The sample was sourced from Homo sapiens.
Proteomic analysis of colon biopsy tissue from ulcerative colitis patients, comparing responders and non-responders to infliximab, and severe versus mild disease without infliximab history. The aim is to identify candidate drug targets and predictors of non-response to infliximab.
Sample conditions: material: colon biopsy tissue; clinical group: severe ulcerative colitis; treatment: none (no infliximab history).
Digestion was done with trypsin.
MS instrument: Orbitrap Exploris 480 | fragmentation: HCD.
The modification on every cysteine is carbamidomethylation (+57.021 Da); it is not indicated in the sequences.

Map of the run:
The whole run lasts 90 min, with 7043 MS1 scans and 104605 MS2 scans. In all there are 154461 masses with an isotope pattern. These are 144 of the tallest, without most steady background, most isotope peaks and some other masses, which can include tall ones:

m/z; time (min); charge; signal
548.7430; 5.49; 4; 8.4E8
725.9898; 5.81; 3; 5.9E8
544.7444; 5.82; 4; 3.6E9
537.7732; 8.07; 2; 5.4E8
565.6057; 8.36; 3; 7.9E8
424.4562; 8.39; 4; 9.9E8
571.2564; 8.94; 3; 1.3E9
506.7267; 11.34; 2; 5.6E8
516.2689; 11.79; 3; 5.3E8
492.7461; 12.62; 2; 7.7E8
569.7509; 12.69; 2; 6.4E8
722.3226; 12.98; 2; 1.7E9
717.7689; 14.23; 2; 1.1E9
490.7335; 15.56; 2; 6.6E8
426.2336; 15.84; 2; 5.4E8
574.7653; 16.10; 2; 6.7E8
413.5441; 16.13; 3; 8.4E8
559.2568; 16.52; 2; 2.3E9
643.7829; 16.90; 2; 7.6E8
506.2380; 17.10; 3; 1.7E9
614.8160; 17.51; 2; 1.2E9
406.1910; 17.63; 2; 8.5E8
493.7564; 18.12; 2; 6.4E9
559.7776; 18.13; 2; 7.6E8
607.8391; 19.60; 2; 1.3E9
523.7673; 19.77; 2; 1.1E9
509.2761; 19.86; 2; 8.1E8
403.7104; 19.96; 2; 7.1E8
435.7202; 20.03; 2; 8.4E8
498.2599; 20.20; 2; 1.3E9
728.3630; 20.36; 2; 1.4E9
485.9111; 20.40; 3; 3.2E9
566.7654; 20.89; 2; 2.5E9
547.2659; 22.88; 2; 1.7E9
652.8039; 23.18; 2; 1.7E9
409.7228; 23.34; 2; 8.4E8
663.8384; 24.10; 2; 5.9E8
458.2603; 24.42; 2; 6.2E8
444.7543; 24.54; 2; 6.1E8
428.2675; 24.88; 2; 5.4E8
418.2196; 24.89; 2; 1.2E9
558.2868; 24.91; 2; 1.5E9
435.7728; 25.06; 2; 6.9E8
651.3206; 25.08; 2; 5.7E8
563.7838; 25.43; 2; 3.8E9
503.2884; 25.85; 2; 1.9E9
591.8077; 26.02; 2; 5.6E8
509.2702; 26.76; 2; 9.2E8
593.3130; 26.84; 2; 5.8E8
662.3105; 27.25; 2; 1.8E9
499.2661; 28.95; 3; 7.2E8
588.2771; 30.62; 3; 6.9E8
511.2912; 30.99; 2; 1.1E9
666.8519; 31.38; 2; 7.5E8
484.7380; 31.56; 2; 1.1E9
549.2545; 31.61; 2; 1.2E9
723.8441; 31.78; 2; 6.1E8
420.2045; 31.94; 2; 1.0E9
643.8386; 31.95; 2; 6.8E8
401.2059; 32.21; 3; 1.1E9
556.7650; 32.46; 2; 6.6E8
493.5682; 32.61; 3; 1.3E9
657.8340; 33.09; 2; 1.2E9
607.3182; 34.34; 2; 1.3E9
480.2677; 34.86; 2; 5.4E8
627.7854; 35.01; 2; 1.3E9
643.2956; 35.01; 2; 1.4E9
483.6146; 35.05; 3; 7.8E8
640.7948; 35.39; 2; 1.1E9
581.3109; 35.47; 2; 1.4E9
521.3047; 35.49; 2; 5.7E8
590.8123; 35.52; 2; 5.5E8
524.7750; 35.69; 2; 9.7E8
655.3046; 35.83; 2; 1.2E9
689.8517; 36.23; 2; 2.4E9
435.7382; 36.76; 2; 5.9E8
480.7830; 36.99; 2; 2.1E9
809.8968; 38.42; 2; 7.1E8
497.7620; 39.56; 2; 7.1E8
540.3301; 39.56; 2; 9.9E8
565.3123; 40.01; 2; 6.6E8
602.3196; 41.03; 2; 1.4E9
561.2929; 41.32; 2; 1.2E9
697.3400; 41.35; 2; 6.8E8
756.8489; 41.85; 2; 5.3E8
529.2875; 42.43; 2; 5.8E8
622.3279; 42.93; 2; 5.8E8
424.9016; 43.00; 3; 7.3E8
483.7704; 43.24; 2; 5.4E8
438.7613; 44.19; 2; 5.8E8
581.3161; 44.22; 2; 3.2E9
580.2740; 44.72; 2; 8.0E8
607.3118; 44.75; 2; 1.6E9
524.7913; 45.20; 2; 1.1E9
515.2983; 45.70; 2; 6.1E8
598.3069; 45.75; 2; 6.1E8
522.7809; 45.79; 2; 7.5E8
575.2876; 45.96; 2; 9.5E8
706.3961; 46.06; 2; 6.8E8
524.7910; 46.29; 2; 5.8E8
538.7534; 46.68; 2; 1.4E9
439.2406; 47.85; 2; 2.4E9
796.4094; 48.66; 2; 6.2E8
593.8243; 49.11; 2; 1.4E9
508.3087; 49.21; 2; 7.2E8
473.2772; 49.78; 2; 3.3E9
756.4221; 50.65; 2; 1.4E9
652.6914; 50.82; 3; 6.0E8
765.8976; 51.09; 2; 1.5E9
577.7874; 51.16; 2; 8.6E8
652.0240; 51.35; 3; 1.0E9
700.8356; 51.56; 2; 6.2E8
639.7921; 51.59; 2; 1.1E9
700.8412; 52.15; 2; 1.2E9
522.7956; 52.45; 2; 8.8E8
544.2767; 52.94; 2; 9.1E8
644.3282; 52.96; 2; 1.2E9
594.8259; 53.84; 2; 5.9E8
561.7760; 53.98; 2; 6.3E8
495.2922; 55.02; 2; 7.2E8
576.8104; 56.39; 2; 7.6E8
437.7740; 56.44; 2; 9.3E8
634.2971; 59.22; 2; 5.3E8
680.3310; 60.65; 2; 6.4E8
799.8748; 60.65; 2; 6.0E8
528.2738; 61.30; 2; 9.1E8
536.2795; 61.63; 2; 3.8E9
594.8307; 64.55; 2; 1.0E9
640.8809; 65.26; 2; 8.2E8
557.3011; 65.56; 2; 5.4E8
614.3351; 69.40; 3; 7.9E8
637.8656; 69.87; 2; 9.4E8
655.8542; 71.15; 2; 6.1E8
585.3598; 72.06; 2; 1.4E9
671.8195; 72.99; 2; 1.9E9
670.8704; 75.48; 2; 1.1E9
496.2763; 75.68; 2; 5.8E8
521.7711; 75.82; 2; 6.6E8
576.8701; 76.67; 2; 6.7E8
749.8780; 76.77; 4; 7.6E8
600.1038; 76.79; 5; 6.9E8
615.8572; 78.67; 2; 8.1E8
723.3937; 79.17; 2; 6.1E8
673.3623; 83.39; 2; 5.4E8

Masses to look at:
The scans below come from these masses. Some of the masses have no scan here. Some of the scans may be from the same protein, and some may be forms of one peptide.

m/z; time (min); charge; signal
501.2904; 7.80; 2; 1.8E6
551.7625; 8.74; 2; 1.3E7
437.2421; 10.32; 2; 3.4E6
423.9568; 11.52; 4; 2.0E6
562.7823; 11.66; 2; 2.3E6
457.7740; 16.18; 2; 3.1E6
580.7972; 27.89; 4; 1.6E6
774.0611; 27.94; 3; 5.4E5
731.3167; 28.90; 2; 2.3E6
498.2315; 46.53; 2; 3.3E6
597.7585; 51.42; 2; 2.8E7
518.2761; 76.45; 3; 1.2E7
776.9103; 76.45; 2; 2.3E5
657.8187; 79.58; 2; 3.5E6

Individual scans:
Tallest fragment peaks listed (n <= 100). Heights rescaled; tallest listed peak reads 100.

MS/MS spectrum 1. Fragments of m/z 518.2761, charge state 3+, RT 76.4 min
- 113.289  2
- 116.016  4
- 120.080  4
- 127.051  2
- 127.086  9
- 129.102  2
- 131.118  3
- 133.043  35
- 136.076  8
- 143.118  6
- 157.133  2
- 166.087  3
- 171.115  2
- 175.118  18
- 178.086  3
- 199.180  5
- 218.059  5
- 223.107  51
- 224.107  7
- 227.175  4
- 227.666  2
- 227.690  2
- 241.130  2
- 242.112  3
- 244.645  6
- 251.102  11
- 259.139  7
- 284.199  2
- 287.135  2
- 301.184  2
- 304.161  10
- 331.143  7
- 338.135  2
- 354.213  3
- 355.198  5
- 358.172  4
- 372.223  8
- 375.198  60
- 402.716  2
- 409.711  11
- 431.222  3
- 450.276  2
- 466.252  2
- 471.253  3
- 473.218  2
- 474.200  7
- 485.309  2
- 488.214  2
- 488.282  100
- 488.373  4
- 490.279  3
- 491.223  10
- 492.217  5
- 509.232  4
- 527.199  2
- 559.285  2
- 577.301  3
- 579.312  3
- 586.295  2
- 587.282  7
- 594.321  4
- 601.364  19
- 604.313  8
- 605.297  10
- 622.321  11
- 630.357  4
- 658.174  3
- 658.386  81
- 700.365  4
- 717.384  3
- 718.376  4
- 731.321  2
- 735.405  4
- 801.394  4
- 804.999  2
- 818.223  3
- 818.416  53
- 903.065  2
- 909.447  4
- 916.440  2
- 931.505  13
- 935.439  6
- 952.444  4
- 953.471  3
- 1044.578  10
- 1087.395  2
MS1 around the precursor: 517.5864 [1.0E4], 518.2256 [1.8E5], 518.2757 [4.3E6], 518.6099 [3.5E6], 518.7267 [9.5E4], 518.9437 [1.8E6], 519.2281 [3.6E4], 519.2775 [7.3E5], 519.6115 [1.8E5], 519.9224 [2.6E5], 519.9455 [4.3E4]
ID: SYSK(+43.01)LLCGLLAER, good
Assignments: 133.043 (immonium C(cam)), 136.076 (immonium Y), 175.118 (y1), 199.180 (int LL-CO), 218.059 (int CG), 223.107 (a2), 227.175 (int LL), 241.130 (int SK(+43.01)-H2O), 244.645 (y4(2+)), 251.102 (b2), 259.139 (int SK(+43.01)), 287.135 (y2-NH3), 301.184 (y5(2+)), 304.161 (y2), 331.143 (int LCG), 338.135 (b3), 354.213 (int SK(+43.01)L-H2O), 358.172 (y3-NH3), 372.223 (int SK(+43.01)L), 375.198 (y3), 409.711 (y7(2+)), 466.252 (y8(2+)), 471.253 (y4-NH3), 485.309 (int SK(+43.01)LL), 488.282 (y4), 491.223 (b4-H2O), 492.217 (b4-NH3), 509.232 (b4), 594.321 (a5), 601.364 (y5), 604.313 (b5-H2O), 605.297 (b5-NH3), 622.321 (b5), 658.386 (y6), 717.384 (b6-H2O), 718.376 (b6-NH3), 735.405 (b6), 801.394 (y7-NH3), 818.416 (y7), 931.505 (y8), 935.439 (b8-NH3), 952.444 (b8), 1044.578 (y9)

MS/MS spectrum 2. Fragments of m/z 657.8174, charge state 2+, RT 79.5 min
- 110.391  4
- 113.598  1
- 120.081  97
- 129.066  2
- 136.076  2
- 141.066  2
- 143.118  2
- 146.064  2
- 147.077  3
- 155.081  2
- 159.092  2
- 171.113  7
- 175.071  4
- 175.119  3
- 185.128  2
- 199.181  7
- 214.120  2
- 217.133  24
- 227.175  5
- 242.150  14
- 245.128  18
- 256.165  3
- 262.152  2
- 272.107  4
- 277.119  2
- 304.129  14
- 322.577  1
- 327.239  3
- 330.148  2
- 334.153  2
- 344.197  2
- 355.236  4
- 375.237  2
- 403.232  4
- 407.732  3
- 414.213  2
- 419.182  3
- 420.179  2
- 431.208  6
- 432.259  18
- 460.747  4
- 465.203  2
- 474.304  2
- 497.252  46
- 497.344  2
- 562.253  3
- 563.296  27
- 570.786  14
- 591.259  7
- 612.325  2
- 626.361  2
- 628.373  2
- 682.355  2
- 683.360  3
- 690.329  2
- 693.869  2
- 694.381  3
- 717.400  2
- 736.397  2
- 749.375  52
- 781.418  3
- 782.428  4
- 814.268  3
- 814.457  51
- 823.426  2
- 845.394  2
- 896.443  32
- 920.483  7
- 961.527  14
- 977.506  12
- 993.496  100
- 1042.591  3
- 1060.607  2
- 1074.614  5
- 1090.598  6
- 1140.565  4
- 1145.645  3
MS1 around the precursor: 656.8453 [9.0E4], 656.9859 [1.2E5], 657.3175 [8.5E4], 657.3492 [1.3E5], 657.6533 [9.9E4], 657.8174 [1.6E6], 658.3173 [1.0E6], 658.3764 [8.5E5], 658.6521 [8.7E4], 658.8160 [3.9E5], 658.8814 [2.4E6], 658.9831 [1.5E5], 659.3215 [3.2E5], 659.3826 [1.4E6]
ID: SSFPFWMGLSR, firm
Assignments: 120.081 (immonium F), 143.118 (int GL-CO), 147.077 (a2), 159.092 (immonium W), 171.113 (int GL), 175.071 (b2), 175.119 (y1), 217.133 (int FP-CO), 245.128 (int FP), 262.152 (y2), 304.129 (b3-H2O), 334.153 (int FW), 375.237 (y3), 431.208 (int PFW), 432.259 (y4), 497.252 (y8(2+)), 563.296 (y5), 570.786 (y9(2+)), 749.375 (y6), 896.443 (y7), 993.496 (y8), 1140.565 (y9)

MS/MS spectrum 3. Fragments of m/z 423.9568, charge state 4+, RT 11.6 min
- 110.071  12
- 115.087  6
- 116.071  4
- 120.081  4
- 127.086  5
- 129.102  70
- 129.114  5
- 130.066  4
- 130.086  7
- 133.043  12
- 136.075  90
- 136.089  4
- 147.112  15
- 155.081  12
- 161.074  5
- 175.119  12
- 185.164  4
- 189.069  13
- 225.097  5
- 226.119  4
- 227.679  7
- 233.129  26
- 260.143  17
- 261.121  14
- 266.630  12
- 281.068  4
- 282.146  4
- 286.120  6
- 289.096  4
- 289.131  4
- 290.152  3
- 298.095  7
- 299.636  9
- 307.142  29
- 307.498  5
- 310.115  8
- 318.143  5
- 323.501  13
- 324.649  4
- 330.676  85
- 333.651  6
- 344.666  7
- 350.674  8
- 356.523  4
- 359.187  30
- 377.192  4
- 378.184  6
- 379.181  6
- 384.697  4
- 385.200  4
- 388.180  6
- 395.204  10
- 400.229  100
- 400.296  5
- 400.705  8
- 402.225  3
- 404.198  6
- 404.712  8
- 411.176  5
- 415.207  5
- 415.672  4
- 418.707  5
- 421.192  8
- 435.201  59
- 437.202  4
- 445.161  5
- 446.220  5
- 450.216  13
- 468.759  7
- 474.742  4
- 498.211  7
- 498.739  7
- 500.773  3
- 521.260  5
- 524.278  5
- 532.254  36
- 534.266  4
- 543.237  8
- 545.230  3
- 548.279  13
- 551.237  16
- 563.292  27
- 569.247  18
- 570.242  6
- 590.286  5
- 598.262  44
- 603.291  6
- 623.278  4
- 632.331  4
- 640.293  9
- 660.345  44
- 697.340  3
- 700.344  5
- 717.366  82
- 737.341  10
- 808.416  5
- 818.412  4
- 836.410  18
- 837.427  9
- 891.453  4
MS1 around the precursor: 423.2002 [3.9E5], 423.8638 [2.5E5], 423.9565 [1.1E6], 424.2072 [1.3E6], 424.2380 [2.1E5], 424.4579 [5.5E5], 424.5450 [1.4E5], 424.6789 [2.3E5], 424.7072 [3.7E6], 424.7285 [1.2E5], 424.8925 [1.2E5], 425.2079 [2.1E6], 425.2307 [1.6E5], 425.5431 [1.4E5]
ID: MKPDDSKPPVYGACK, firm
Assignments: 129.102 (y1-H2O), 130.086 (y1-NH3), 133.043 (immonium C(cam)), 136.075 (immonium Y), 147.112 (y1), 260.143 (b2), 289.096 (int GAC), 289.131 (y2-H2O), 299.636 (y5(2+)), 307.142 (y2), 378.184 (y3), 435.201 (y4), 446.220 (y8(2+)), 450.216 (b8(2+)), 498.739 (b9(2+)), 521.260 (y14(3+)), 543.237 (int PDDSK), 548.279 (b10(2+)), 569.247 (b5-H2O), 598.262 (y5), 640.293 (int PDDSKP), 697.340 (y6), 891.453 (y8)

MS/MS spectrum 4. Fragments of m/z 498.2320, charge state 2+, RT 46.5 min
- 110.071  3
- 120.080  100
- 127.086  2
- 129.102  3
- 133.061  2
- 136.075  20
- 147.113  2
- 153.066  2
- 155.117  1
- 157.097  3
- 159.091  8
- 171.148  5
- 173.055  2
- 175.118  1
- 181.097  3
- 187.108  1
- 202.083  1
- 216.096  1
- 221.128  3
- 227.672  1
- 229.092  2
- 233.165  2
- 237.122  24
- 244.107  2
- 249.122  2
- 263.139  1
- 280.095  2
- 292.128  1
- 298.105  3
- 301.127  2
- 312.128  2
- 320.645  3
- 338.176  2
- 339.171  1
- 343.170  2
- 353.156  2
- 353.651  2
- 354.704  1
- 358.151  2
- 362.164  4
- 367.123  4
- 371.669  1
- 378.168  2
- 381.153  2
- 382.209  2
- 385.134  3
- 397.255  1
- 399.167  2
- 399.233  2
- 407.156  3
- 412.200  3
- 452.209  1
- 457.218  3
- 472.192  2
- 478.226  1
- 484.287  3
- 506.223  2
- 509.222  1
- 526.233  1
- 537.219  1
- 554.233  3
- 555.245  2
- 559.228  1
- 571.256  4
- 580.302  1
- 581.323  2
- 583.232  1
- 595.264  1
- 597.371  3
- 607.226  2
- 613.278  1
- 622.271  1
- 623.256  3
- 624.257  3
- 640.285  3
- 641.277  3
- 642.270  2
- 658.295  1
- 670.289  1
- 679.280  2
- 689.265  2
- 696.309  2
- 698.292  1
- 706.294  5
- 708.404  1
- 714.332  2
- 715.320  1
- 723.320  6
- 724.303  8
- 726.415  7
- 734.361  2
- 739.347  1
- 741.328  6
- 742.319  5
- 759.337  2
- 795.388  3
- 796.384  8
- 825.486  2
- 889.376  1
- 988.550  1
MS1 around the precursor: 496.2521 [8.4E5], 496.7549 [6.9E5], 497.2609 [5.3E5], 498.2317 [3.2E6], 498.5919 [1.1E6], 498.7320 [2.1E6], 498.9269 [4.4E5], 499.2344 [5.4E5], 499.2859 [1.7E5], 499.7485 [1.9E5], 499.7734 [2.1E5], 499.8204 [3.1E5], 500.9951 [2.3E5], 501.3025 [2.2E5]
ID: VGWNNSTFA, firm
Assignments: 120.080 (immonium F), 129.102 (a2), 157.097 (b2), 159.091 (immonium W), 202.083 (int NS), 221.128 (int TF-CO), 229.092 (int NN), 237.122 (y2), 244.107 (int GW), 249.122 (int TF), 301.127 (int WN), 338.176 (y3), 343.170 (b3), 358.151 (int GWN), 457.218 (b4), 472.192 (int GWNN), 554.233 (b5-NH3), 571.256 (b5), 640.285 (b6-H2O), 641.277 (b6-NH3), 658.295 (b6), 741.328 (b7-H2O), 742.319 (b7-NH3), 759.337 (b7), 889.376 (b8-NH3)

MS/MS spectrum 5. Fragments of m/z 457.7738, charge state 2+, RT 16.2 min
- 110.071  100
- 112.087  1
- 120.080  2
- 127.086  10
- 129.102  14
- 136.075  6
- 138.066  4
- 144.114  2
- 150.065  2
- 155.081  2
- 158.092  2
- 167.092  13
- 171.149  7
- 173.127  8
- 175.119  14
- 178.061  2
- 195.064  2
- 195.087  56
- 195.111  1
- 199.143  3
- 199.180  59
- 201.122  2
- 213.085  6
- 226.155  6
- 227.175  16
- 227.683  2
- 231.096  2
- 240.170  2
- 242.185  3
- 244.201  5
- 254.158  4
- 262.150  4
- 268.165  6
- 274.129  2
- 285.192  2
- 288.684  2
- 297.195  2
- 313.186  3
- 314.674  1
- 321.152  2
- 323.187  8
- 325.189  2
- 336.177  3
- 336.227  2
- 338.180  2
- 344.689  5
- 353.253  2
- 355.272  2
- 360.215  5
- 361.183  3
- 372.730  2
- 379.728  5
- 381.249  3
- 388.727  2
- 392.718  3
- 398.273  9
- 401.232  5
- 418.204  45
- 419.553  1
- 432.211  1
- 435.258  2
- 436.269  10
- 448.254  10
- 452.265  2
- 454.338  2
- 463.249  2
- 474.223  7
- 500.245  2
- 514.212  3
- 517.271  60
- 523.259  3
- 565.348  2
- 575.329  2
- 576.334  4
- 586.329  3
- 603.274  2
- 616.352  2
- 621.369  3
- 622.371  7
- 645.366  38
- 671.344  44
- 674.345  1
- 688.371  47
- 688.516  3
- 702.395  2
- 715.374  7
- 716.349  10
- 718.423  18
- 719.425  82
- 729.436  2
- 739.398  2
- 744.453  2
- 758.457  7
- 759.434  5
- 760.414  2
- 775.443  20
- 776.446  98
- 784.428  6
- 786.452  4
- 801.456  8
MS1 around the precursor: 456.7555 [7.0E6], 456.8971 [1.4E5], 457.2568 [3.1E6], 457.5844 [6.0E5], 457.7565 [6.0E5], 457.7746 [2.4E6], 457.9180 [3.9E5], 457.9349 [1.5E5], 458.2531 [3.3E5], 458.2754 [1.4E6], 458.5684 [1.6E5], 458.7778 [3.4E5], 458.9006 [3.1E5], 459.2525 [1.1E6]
ID: KLGVDVQR, tentative
Assignments: 112.087 (immonium R-NH3), 158.092 (y1-NH3), 175.119 (y1), 242.185 (b2), 381.249 (b4-NH3), 398.273 (b4), 500.245 (y4-NH3), 517.271 (y4), 616.352 (y5), 786.452 (y7)

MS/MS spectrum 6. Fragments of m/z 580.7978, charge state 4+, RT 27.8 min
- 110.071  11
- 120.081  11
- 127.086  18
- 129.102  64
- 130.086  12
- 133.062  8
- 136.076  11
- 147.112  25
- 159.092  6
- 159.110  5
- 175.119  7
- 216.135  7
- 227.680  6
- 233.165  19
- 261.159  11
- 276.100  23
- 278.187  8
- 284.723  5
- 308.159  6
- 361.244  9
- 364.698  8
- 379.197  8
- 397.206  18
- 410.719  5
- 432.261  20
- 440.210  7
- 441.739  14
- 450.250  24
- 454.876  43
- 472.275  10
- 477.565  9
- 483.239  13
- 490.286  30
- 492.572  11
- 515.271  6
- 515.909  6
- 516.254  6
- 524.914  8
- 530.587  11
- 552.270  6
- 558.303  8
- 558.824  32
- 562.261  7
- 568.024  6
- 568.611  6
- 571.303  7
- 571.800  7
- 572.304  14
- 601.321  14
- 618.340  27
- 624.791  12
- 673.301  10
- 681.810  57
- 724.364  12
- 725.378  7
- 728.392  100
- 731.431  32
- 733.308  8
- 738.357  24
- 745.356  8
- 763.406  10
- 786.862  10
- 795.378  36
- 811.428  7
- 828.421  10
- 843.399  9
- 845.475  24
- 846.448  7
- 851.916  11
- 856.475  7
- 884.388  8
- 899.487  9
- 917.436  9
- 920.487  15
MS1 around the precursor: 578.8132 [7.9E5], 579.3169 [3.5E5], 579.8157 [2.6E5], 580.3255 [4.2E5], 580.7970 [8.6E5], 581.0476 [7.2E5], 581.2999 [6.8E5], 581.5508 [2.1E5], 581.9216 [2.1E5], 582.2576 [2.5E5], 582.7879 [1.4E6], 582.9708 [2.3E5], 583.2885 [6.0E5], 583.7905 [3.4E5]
ID: SKEQMELHHQNLNLQETLK, firm
Assignments: 110.071 (immonium H), 129.102 (y1-H2O), 130.086 (y1-NH3), 147.112 (y1), 216.135 (b2), 361.244 (y3), 454.876 (b11(3+)), 472.275 (y4-H2O), 483.239 (b8-H2O(2+)), 490.286 (y4), 492.572 (b12(3+)), 530.587 (b13(3+)), 601.321 (y5-NH3), 618.340 (y5), 624.791 (b10(2+)), 673.301 (b11-NH3(2+)), 681.810 (b11(2+)), 731.431 (y6), 733.308 (b6), 738.357 (b12(2+)), 786.862 (b13-NH3(2+)), 795.378 (b13(2+)), 843.399 (b14-NH3(2+)), 845.475 (y7), 851.916 (b14(2+))

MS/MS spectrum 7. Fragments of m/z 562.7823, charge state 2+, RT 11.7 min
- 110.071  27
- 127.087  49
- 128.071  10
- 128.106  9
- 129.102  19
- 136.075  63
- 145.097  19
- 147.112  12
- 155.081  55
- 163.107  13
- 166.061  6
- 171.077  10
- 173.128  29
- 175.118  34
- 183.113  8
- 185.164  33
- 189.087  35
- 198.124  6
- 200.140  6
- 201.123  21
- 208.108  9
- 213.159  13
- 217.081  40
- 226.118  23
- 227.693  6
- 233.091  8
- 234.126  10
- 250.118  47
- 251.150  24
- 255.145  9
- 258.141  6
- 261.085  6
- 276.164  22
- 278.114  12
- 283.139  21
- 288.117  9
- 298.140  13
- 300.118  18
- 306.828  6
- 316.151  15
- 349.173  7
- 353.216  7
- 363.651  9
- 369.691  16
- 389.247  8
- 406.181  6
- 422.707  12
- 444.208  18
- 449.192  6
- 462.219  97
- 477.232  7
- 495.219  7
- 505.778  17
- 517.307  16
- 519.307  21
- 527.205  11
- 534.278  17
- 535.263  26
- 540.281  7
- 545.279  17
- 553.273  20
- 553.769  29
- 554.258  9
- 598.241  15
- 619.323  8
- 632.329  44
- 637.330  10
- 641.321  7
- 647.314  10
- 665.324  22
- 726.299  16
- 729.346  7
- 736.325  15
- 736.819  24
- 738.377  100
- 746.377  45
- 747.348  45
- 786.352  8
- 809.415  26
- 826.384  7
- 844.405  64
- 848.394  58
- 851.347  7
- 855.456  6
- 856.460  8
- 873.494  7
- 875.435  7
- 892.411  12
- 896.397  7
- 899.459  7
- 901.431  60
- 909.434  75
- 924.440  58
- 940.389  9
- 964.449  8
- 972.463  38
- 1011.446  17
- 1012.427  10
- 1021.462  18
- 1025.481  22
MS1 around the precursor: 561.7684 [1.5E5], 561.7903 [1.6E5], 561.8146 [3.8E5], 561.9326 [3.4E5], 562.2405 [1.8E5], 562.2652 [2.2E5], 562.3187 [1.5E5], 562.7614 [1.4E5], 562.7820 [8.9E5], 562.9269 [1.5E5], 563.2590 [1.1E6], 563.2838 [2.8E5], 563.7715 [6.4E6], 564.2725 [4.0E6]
ID: VTDAPTYTTR, firm
Assignments: 136.075 (immonium Y), 173.128 (a2), 175.118 (y1), 183.113 (b2-H2O), 201.123 (b2), 276.164 (y2), 288.117 (int TDA), 298.140 (b3-H2O), 316.151 (b3), 369.691 (y6(2+)), 540.281 (y4), 553.769 (parent-H2O(2+)), 641.321 (y5), 738.377 (y6), 809.415 (y7), 924.440 (y8), 1025.481 (y9)

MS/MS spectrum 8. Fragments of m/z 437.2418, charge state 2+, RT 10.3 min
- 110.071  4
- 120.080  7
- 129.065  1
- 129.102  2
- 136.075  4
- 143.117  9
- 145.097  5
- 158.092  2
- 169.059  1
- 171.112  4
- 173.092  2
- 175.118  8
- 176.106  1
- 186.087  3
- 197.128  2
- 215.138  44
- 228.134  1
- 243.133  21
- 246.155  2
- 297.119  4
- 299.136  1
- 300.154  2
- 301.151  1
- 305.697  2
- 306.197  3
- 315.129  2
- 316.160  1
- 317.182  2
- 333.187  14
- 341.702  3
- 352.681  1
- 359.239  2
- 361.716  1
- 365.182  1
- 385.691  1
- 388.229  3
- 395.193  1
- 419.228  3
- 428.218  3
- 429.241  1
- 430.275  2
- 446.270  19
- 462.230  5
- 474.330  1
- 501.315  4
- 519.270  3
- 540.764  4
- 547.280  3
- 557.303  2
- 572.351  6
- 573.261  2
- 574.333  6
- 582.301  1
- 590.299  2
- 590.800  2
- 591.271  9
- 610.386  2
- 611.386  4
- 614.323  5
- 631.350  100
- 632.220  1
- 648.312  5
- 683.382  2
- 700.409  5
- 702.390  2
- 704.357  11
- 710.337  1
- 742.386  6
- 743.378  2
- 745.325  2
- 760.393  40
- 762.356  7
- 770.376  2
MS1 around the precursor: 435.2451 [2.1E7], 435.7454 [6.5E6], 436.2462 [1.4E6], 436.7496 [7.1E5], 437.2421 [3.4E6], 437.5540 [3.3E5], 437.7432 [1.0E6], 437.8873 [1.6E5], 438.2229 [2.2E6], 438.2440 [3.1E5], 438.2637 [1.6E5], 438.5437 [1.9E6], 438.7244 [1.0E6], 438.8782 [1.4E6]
ID: LEGQISAR, firm
Assignments: 158.092 (y1-NH3), 175.118 (y1), 186.087 (int GQ), 215.138 (a2), 243.133 (b2), 246.155 (y2), 297.119 (int EGQ-H2O), 300.154 (b3), 315.129 (int EGQ), 316.160 (y3-NH3), 333.187 (y3), 429.241 (y4-NH3), 446.270 (y4), 557.303 (y5-NH3), 574.333 (y5), 614.323 (y6-NH3), 631.350 (y6), 742.386 (y7-H2O), 760.393 (y7)
Probable second peptide in the scan: TAQAAAALR [z=2] - 173.092 (b2), 301.151 (b3), 359.239 (y3), 430.275 (y4), 501.315 (y5), 572.351 (y6), 700.409 (y7)

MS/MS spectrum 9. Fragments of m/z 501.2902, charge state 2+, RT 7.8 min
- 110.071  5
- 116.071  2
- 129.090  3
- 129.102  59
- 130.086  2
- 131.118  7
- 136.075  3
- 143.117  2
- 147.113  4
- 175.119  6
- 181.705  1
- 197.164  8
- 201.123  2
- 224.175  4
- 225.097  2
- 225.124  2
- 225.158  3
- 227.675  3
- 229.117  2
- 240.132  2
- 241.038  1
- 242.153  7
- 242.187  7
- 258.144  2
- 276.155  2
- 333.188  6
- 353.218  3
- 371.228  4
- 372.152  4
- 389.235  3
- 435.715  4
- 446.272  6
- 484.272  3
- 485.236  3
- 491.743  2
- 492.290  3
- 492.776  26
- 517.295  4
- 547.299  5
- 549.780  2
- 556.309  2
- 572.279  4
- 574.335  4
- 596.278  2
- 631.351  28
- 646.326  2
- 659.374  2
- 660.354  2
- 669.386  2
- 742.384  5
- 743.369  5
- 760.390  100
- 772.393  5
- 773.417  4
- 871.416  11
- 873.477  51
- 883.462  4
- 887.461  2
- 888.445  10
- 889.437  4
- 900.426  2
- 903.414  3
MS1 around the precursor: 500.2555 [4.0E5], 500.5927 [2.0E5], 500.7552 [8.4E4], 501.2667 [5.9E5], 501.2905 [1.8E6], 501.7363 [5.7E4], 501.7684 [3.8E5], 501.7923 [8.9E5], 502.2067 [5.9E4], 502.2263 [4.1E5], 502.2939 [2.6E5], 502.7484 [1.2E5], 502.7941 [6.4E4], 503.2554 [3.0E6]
Relative to scan 8, the neutral mass is about 128.10 Da heavier. Recurring here: that scan's y1, y3, y4, y5, y6 and y7. Shifted by that mass: scan 8's b2 to 371.228 (b3 here).
ID: KLEGQISAR, firm
Assignments: 175.119 (y1), 201.123 (int IS), 224.175 (b2-H2O), 225.158 (b2-NH3), 242.187 (b2), 333.188 (y3), 353.218 (b3-H2O), 371.228 (b3), 446.272 (y4), 492.290 (parent-H2O(2+)), 492.776 (parent-NH3(2+)), 556.309 (b5), 574.335 (y5), 631.351 (y6), 669.386 (b6), 742.384 (y7-H2O), 743.369 (y7-NH3), 760.390 (y7), 873.477 (y8)

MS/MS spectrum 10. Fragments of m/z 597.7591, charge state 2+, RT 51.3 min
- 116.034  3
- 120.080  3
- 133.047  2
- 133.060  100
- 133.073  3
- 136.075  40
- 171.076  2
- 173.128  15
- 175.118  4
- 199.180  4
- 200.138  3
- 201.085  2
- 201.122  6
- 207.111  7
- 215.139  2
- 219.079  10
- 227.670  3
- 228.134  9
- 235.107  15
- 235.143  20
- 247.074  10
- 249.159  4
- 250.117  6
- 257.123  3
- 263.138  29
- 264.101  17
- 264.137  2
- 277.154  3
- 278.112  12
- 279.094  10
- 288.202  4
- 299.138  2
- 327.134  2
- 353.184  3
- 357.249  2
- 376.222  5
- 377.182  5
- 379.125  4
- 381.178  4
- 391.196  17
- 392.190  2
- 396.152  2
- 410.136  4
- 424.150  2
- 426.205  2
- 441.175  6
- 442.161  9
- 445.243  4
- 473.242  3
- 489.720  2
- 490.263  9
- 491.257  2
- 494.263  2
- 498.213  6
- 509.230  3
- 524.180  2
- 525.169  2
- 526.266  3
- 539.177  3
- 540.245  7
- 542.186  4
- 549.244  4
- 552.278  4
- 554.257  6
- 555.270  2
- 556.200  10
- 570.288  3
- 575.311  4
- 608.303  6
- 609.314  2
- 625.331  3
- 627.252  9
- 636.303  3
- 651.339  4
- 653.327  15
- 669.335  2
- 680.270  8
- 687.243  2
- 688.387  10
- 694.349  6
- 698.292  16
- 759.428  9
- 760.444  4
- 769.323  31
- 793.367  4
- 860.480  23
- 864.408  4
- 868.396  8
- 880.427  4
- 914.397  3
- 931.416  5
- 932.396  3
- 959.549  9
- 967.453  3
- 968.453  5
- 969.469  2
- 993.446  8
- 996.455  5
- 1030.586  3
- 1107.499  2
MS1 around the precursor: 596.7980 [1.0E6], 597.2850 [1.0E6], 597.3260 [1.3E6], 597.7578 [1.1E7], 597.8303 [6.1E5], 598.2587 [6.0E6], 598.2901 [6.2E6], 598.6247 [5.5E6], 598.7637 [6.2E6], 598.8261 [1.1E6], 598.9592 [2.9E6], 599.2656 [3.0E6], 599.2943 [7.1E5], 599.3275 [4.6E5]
ID: VYINYYDMN, firm
Assignments: 116.034 (y1-NH3), 133.060 (y1), 136.075 (immonium Y), 235.143 (a2), 247.074 (y2-NH3), 263.138 (b2), 264.101 (y2), 376.222 (b3), 379.125 (y3), 391.196 (int YIN), 410.136 (int YDM), 441.175 (int NYY), 442.161 (int YYD), 473.242 (b4-NH3), 490.263 (b4), 524.180 (y4-H2O), 542.186 (y4), 554.257 (int YINY), 556.200 (int NYYD), 625.331 (a5), 636.303 (b5-NH3), 653.327 (b5), 687.243 (y5-H2O), 914.397 (b7-NH3), 931.416 (b7)

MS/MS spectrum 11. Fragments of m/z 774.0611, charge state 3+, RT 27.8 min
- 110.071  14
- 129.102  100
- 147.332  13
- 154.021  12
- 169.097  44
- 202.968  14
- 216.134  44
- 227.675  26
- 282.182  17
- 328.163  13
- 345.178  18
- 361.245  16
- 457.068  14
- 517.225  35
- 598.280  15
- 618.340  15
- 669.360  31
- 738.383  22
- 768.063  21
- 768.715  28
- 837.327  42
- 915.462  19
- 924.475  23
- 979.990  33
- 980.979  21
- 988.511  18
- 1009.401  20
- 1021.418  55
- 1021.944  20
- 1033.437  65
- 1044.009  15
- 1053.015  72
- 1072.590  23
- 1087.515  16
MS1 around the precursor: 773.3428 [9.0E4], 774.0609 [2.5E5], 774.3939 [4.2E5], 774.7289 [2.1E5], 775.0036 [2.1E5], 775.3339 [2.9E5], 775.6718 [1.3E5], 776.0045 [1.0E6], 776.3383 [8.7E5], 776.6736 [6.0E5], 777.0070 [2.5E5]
The same neutral mass as scan 6, at another charge and at about the same time. The peaks in common include scan 6's b2, y3 and y5.
ID: SKEQMELHHQNLNLQETLK, good
Assignments: 110.071 (immonium H), 129.102 (y1-H2O), 216.134 (b2), 345.178 (b3), 361.245 (y3), 517.225 (int HHQN), 618.340 (y5), 669.360 (y11(2+)), 768.063 (parent-H2O(3+)), 915.462 (y15-H2O(2+)), 924.475 (y15(2+)), 979.990 (y16-NH3(2+)), 988.511 (y16(2+)), 1044.009 (y17-H2O(2+)), 1053.015 (y17(2+)), 1072.590 (y9)

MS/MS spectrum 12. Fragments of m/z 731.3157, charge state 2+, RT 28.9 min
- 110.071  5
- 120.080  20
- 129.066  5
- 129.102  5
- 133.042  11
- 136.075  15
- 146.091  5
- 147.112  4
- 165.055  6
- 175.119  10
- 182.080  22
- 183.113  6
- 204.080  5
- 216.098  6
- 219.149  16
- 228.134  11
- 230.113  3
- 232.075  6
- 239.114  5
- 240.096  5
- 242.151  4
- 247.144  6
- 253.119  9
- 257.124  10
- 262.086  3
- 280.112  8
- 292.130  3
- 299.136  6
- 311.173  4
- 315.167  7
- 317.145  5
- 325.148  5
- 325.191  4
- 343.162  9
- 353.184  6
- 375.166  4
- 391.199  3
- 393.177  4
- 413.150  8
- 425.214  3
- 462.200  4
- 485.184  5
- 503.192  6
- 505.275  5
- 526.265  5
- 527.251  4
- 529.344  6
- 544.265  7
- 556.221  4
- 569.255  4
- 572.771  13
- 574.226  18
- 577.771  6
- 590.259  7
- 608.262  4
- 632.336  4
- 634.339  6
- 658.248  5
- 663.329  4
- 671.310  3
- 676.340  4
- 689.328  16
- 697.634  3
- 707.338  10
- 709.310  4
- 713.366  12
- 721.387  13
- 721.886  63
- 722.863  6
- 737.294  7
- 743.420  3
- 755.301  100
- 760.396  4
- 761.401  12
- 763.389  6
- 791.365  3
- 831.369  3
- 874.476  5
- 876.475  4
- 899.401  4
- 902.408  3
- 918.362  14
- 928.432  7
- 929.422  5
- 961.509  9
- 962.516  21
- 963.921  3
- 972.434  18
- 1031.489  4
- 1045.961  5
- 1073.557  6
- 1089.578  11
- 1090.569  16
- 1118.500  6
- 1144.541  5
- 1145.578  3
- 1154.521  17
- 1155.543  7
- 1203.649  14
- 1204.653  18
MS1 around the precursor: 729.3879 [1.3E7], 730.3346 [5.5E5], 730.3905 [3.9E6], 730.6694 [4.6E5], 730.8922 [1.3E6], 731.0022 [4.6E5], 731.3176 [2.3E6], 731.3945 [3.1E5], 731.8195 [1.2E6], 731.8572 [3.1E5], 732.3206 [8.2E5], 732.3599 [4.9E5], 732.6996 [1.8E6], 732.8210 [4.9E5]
ID: GAVSQTYPSGTCAY, firm
Assignments: 129.066 (b2), 133.042 (immonium C(cam)), 136.075 (immonium Y), 182.080 (y1), 228.134 (b3), 253.119 (y2), 299.136 (int SQT-H2O), 315.167 (b4), 317.145 (int SQT), 343.162 (int PSGT), 375.166 (int QTY-H2O), 393.177 (int QTY), 413.150 (y3), 425.214 (b5-H2O), 503.192 (int PSGTC), 526.265 (b6-H2O), 527.251 (b6-NH3), 544.265 (b6), 574.226 (int PSGTCA), 658.248 (y6), 689.328 (b7-H2O), 707.338 (b7), 737.294 (y7-H2O), 755.301 (y7), 918.362 (y8), 1031.489 (b11-H2O)

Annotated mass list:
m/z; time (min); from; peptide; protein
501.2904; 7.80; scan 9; KLEGQISAR; OLR1
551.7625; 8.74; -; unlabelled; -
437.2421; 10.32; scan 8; LEGQISAR; OLR1
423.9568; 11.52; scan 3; MKPDDSKPPVYGACK; FAH
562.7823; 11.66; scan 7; VTDAPTYTTR; CDKN2AIP
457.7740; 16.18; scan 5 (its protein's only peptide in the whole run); KLGVDVQR (uncertain); CPED1, if the peptide is right (rests on one peptide)
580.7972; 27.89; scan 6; SKEQMELHHQNLNLQETLK; OLR1
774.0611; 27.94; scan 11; SKEQMELHHQNLNLQETLK; OLR1
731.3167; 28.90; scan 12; GAVSQTYPSGTCAY; OLR1
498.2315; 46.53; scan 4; VGWNNSTFA; MIF
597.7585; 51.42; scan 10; VYINYYDMN; MIF
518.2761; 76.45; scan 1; SYSK(+43.01)LLCGLLAER; MIF
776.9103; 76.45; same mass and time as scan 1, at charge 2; SYSK(+43.01)LLCGLLAER; MIF
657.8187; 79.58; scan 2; SSFPFWMGLSR; OLR1

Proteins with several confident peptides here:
- Scans 1, 4 and 10: 3 peptides of Macrophage migration inhibitory factor (MIF, P14174). These scans cover residues 75-87, 95-103 and 107-115 of its 115 residues.
- Scans 2, 6, 8, 9, 11 and 12: 5 peptides of Oxidized low-density lipoprotein receptor 1 (OLR1, P78380). These scans cover residues 80-88, 117-135, 198-208 and 232-245 of its 273 residues.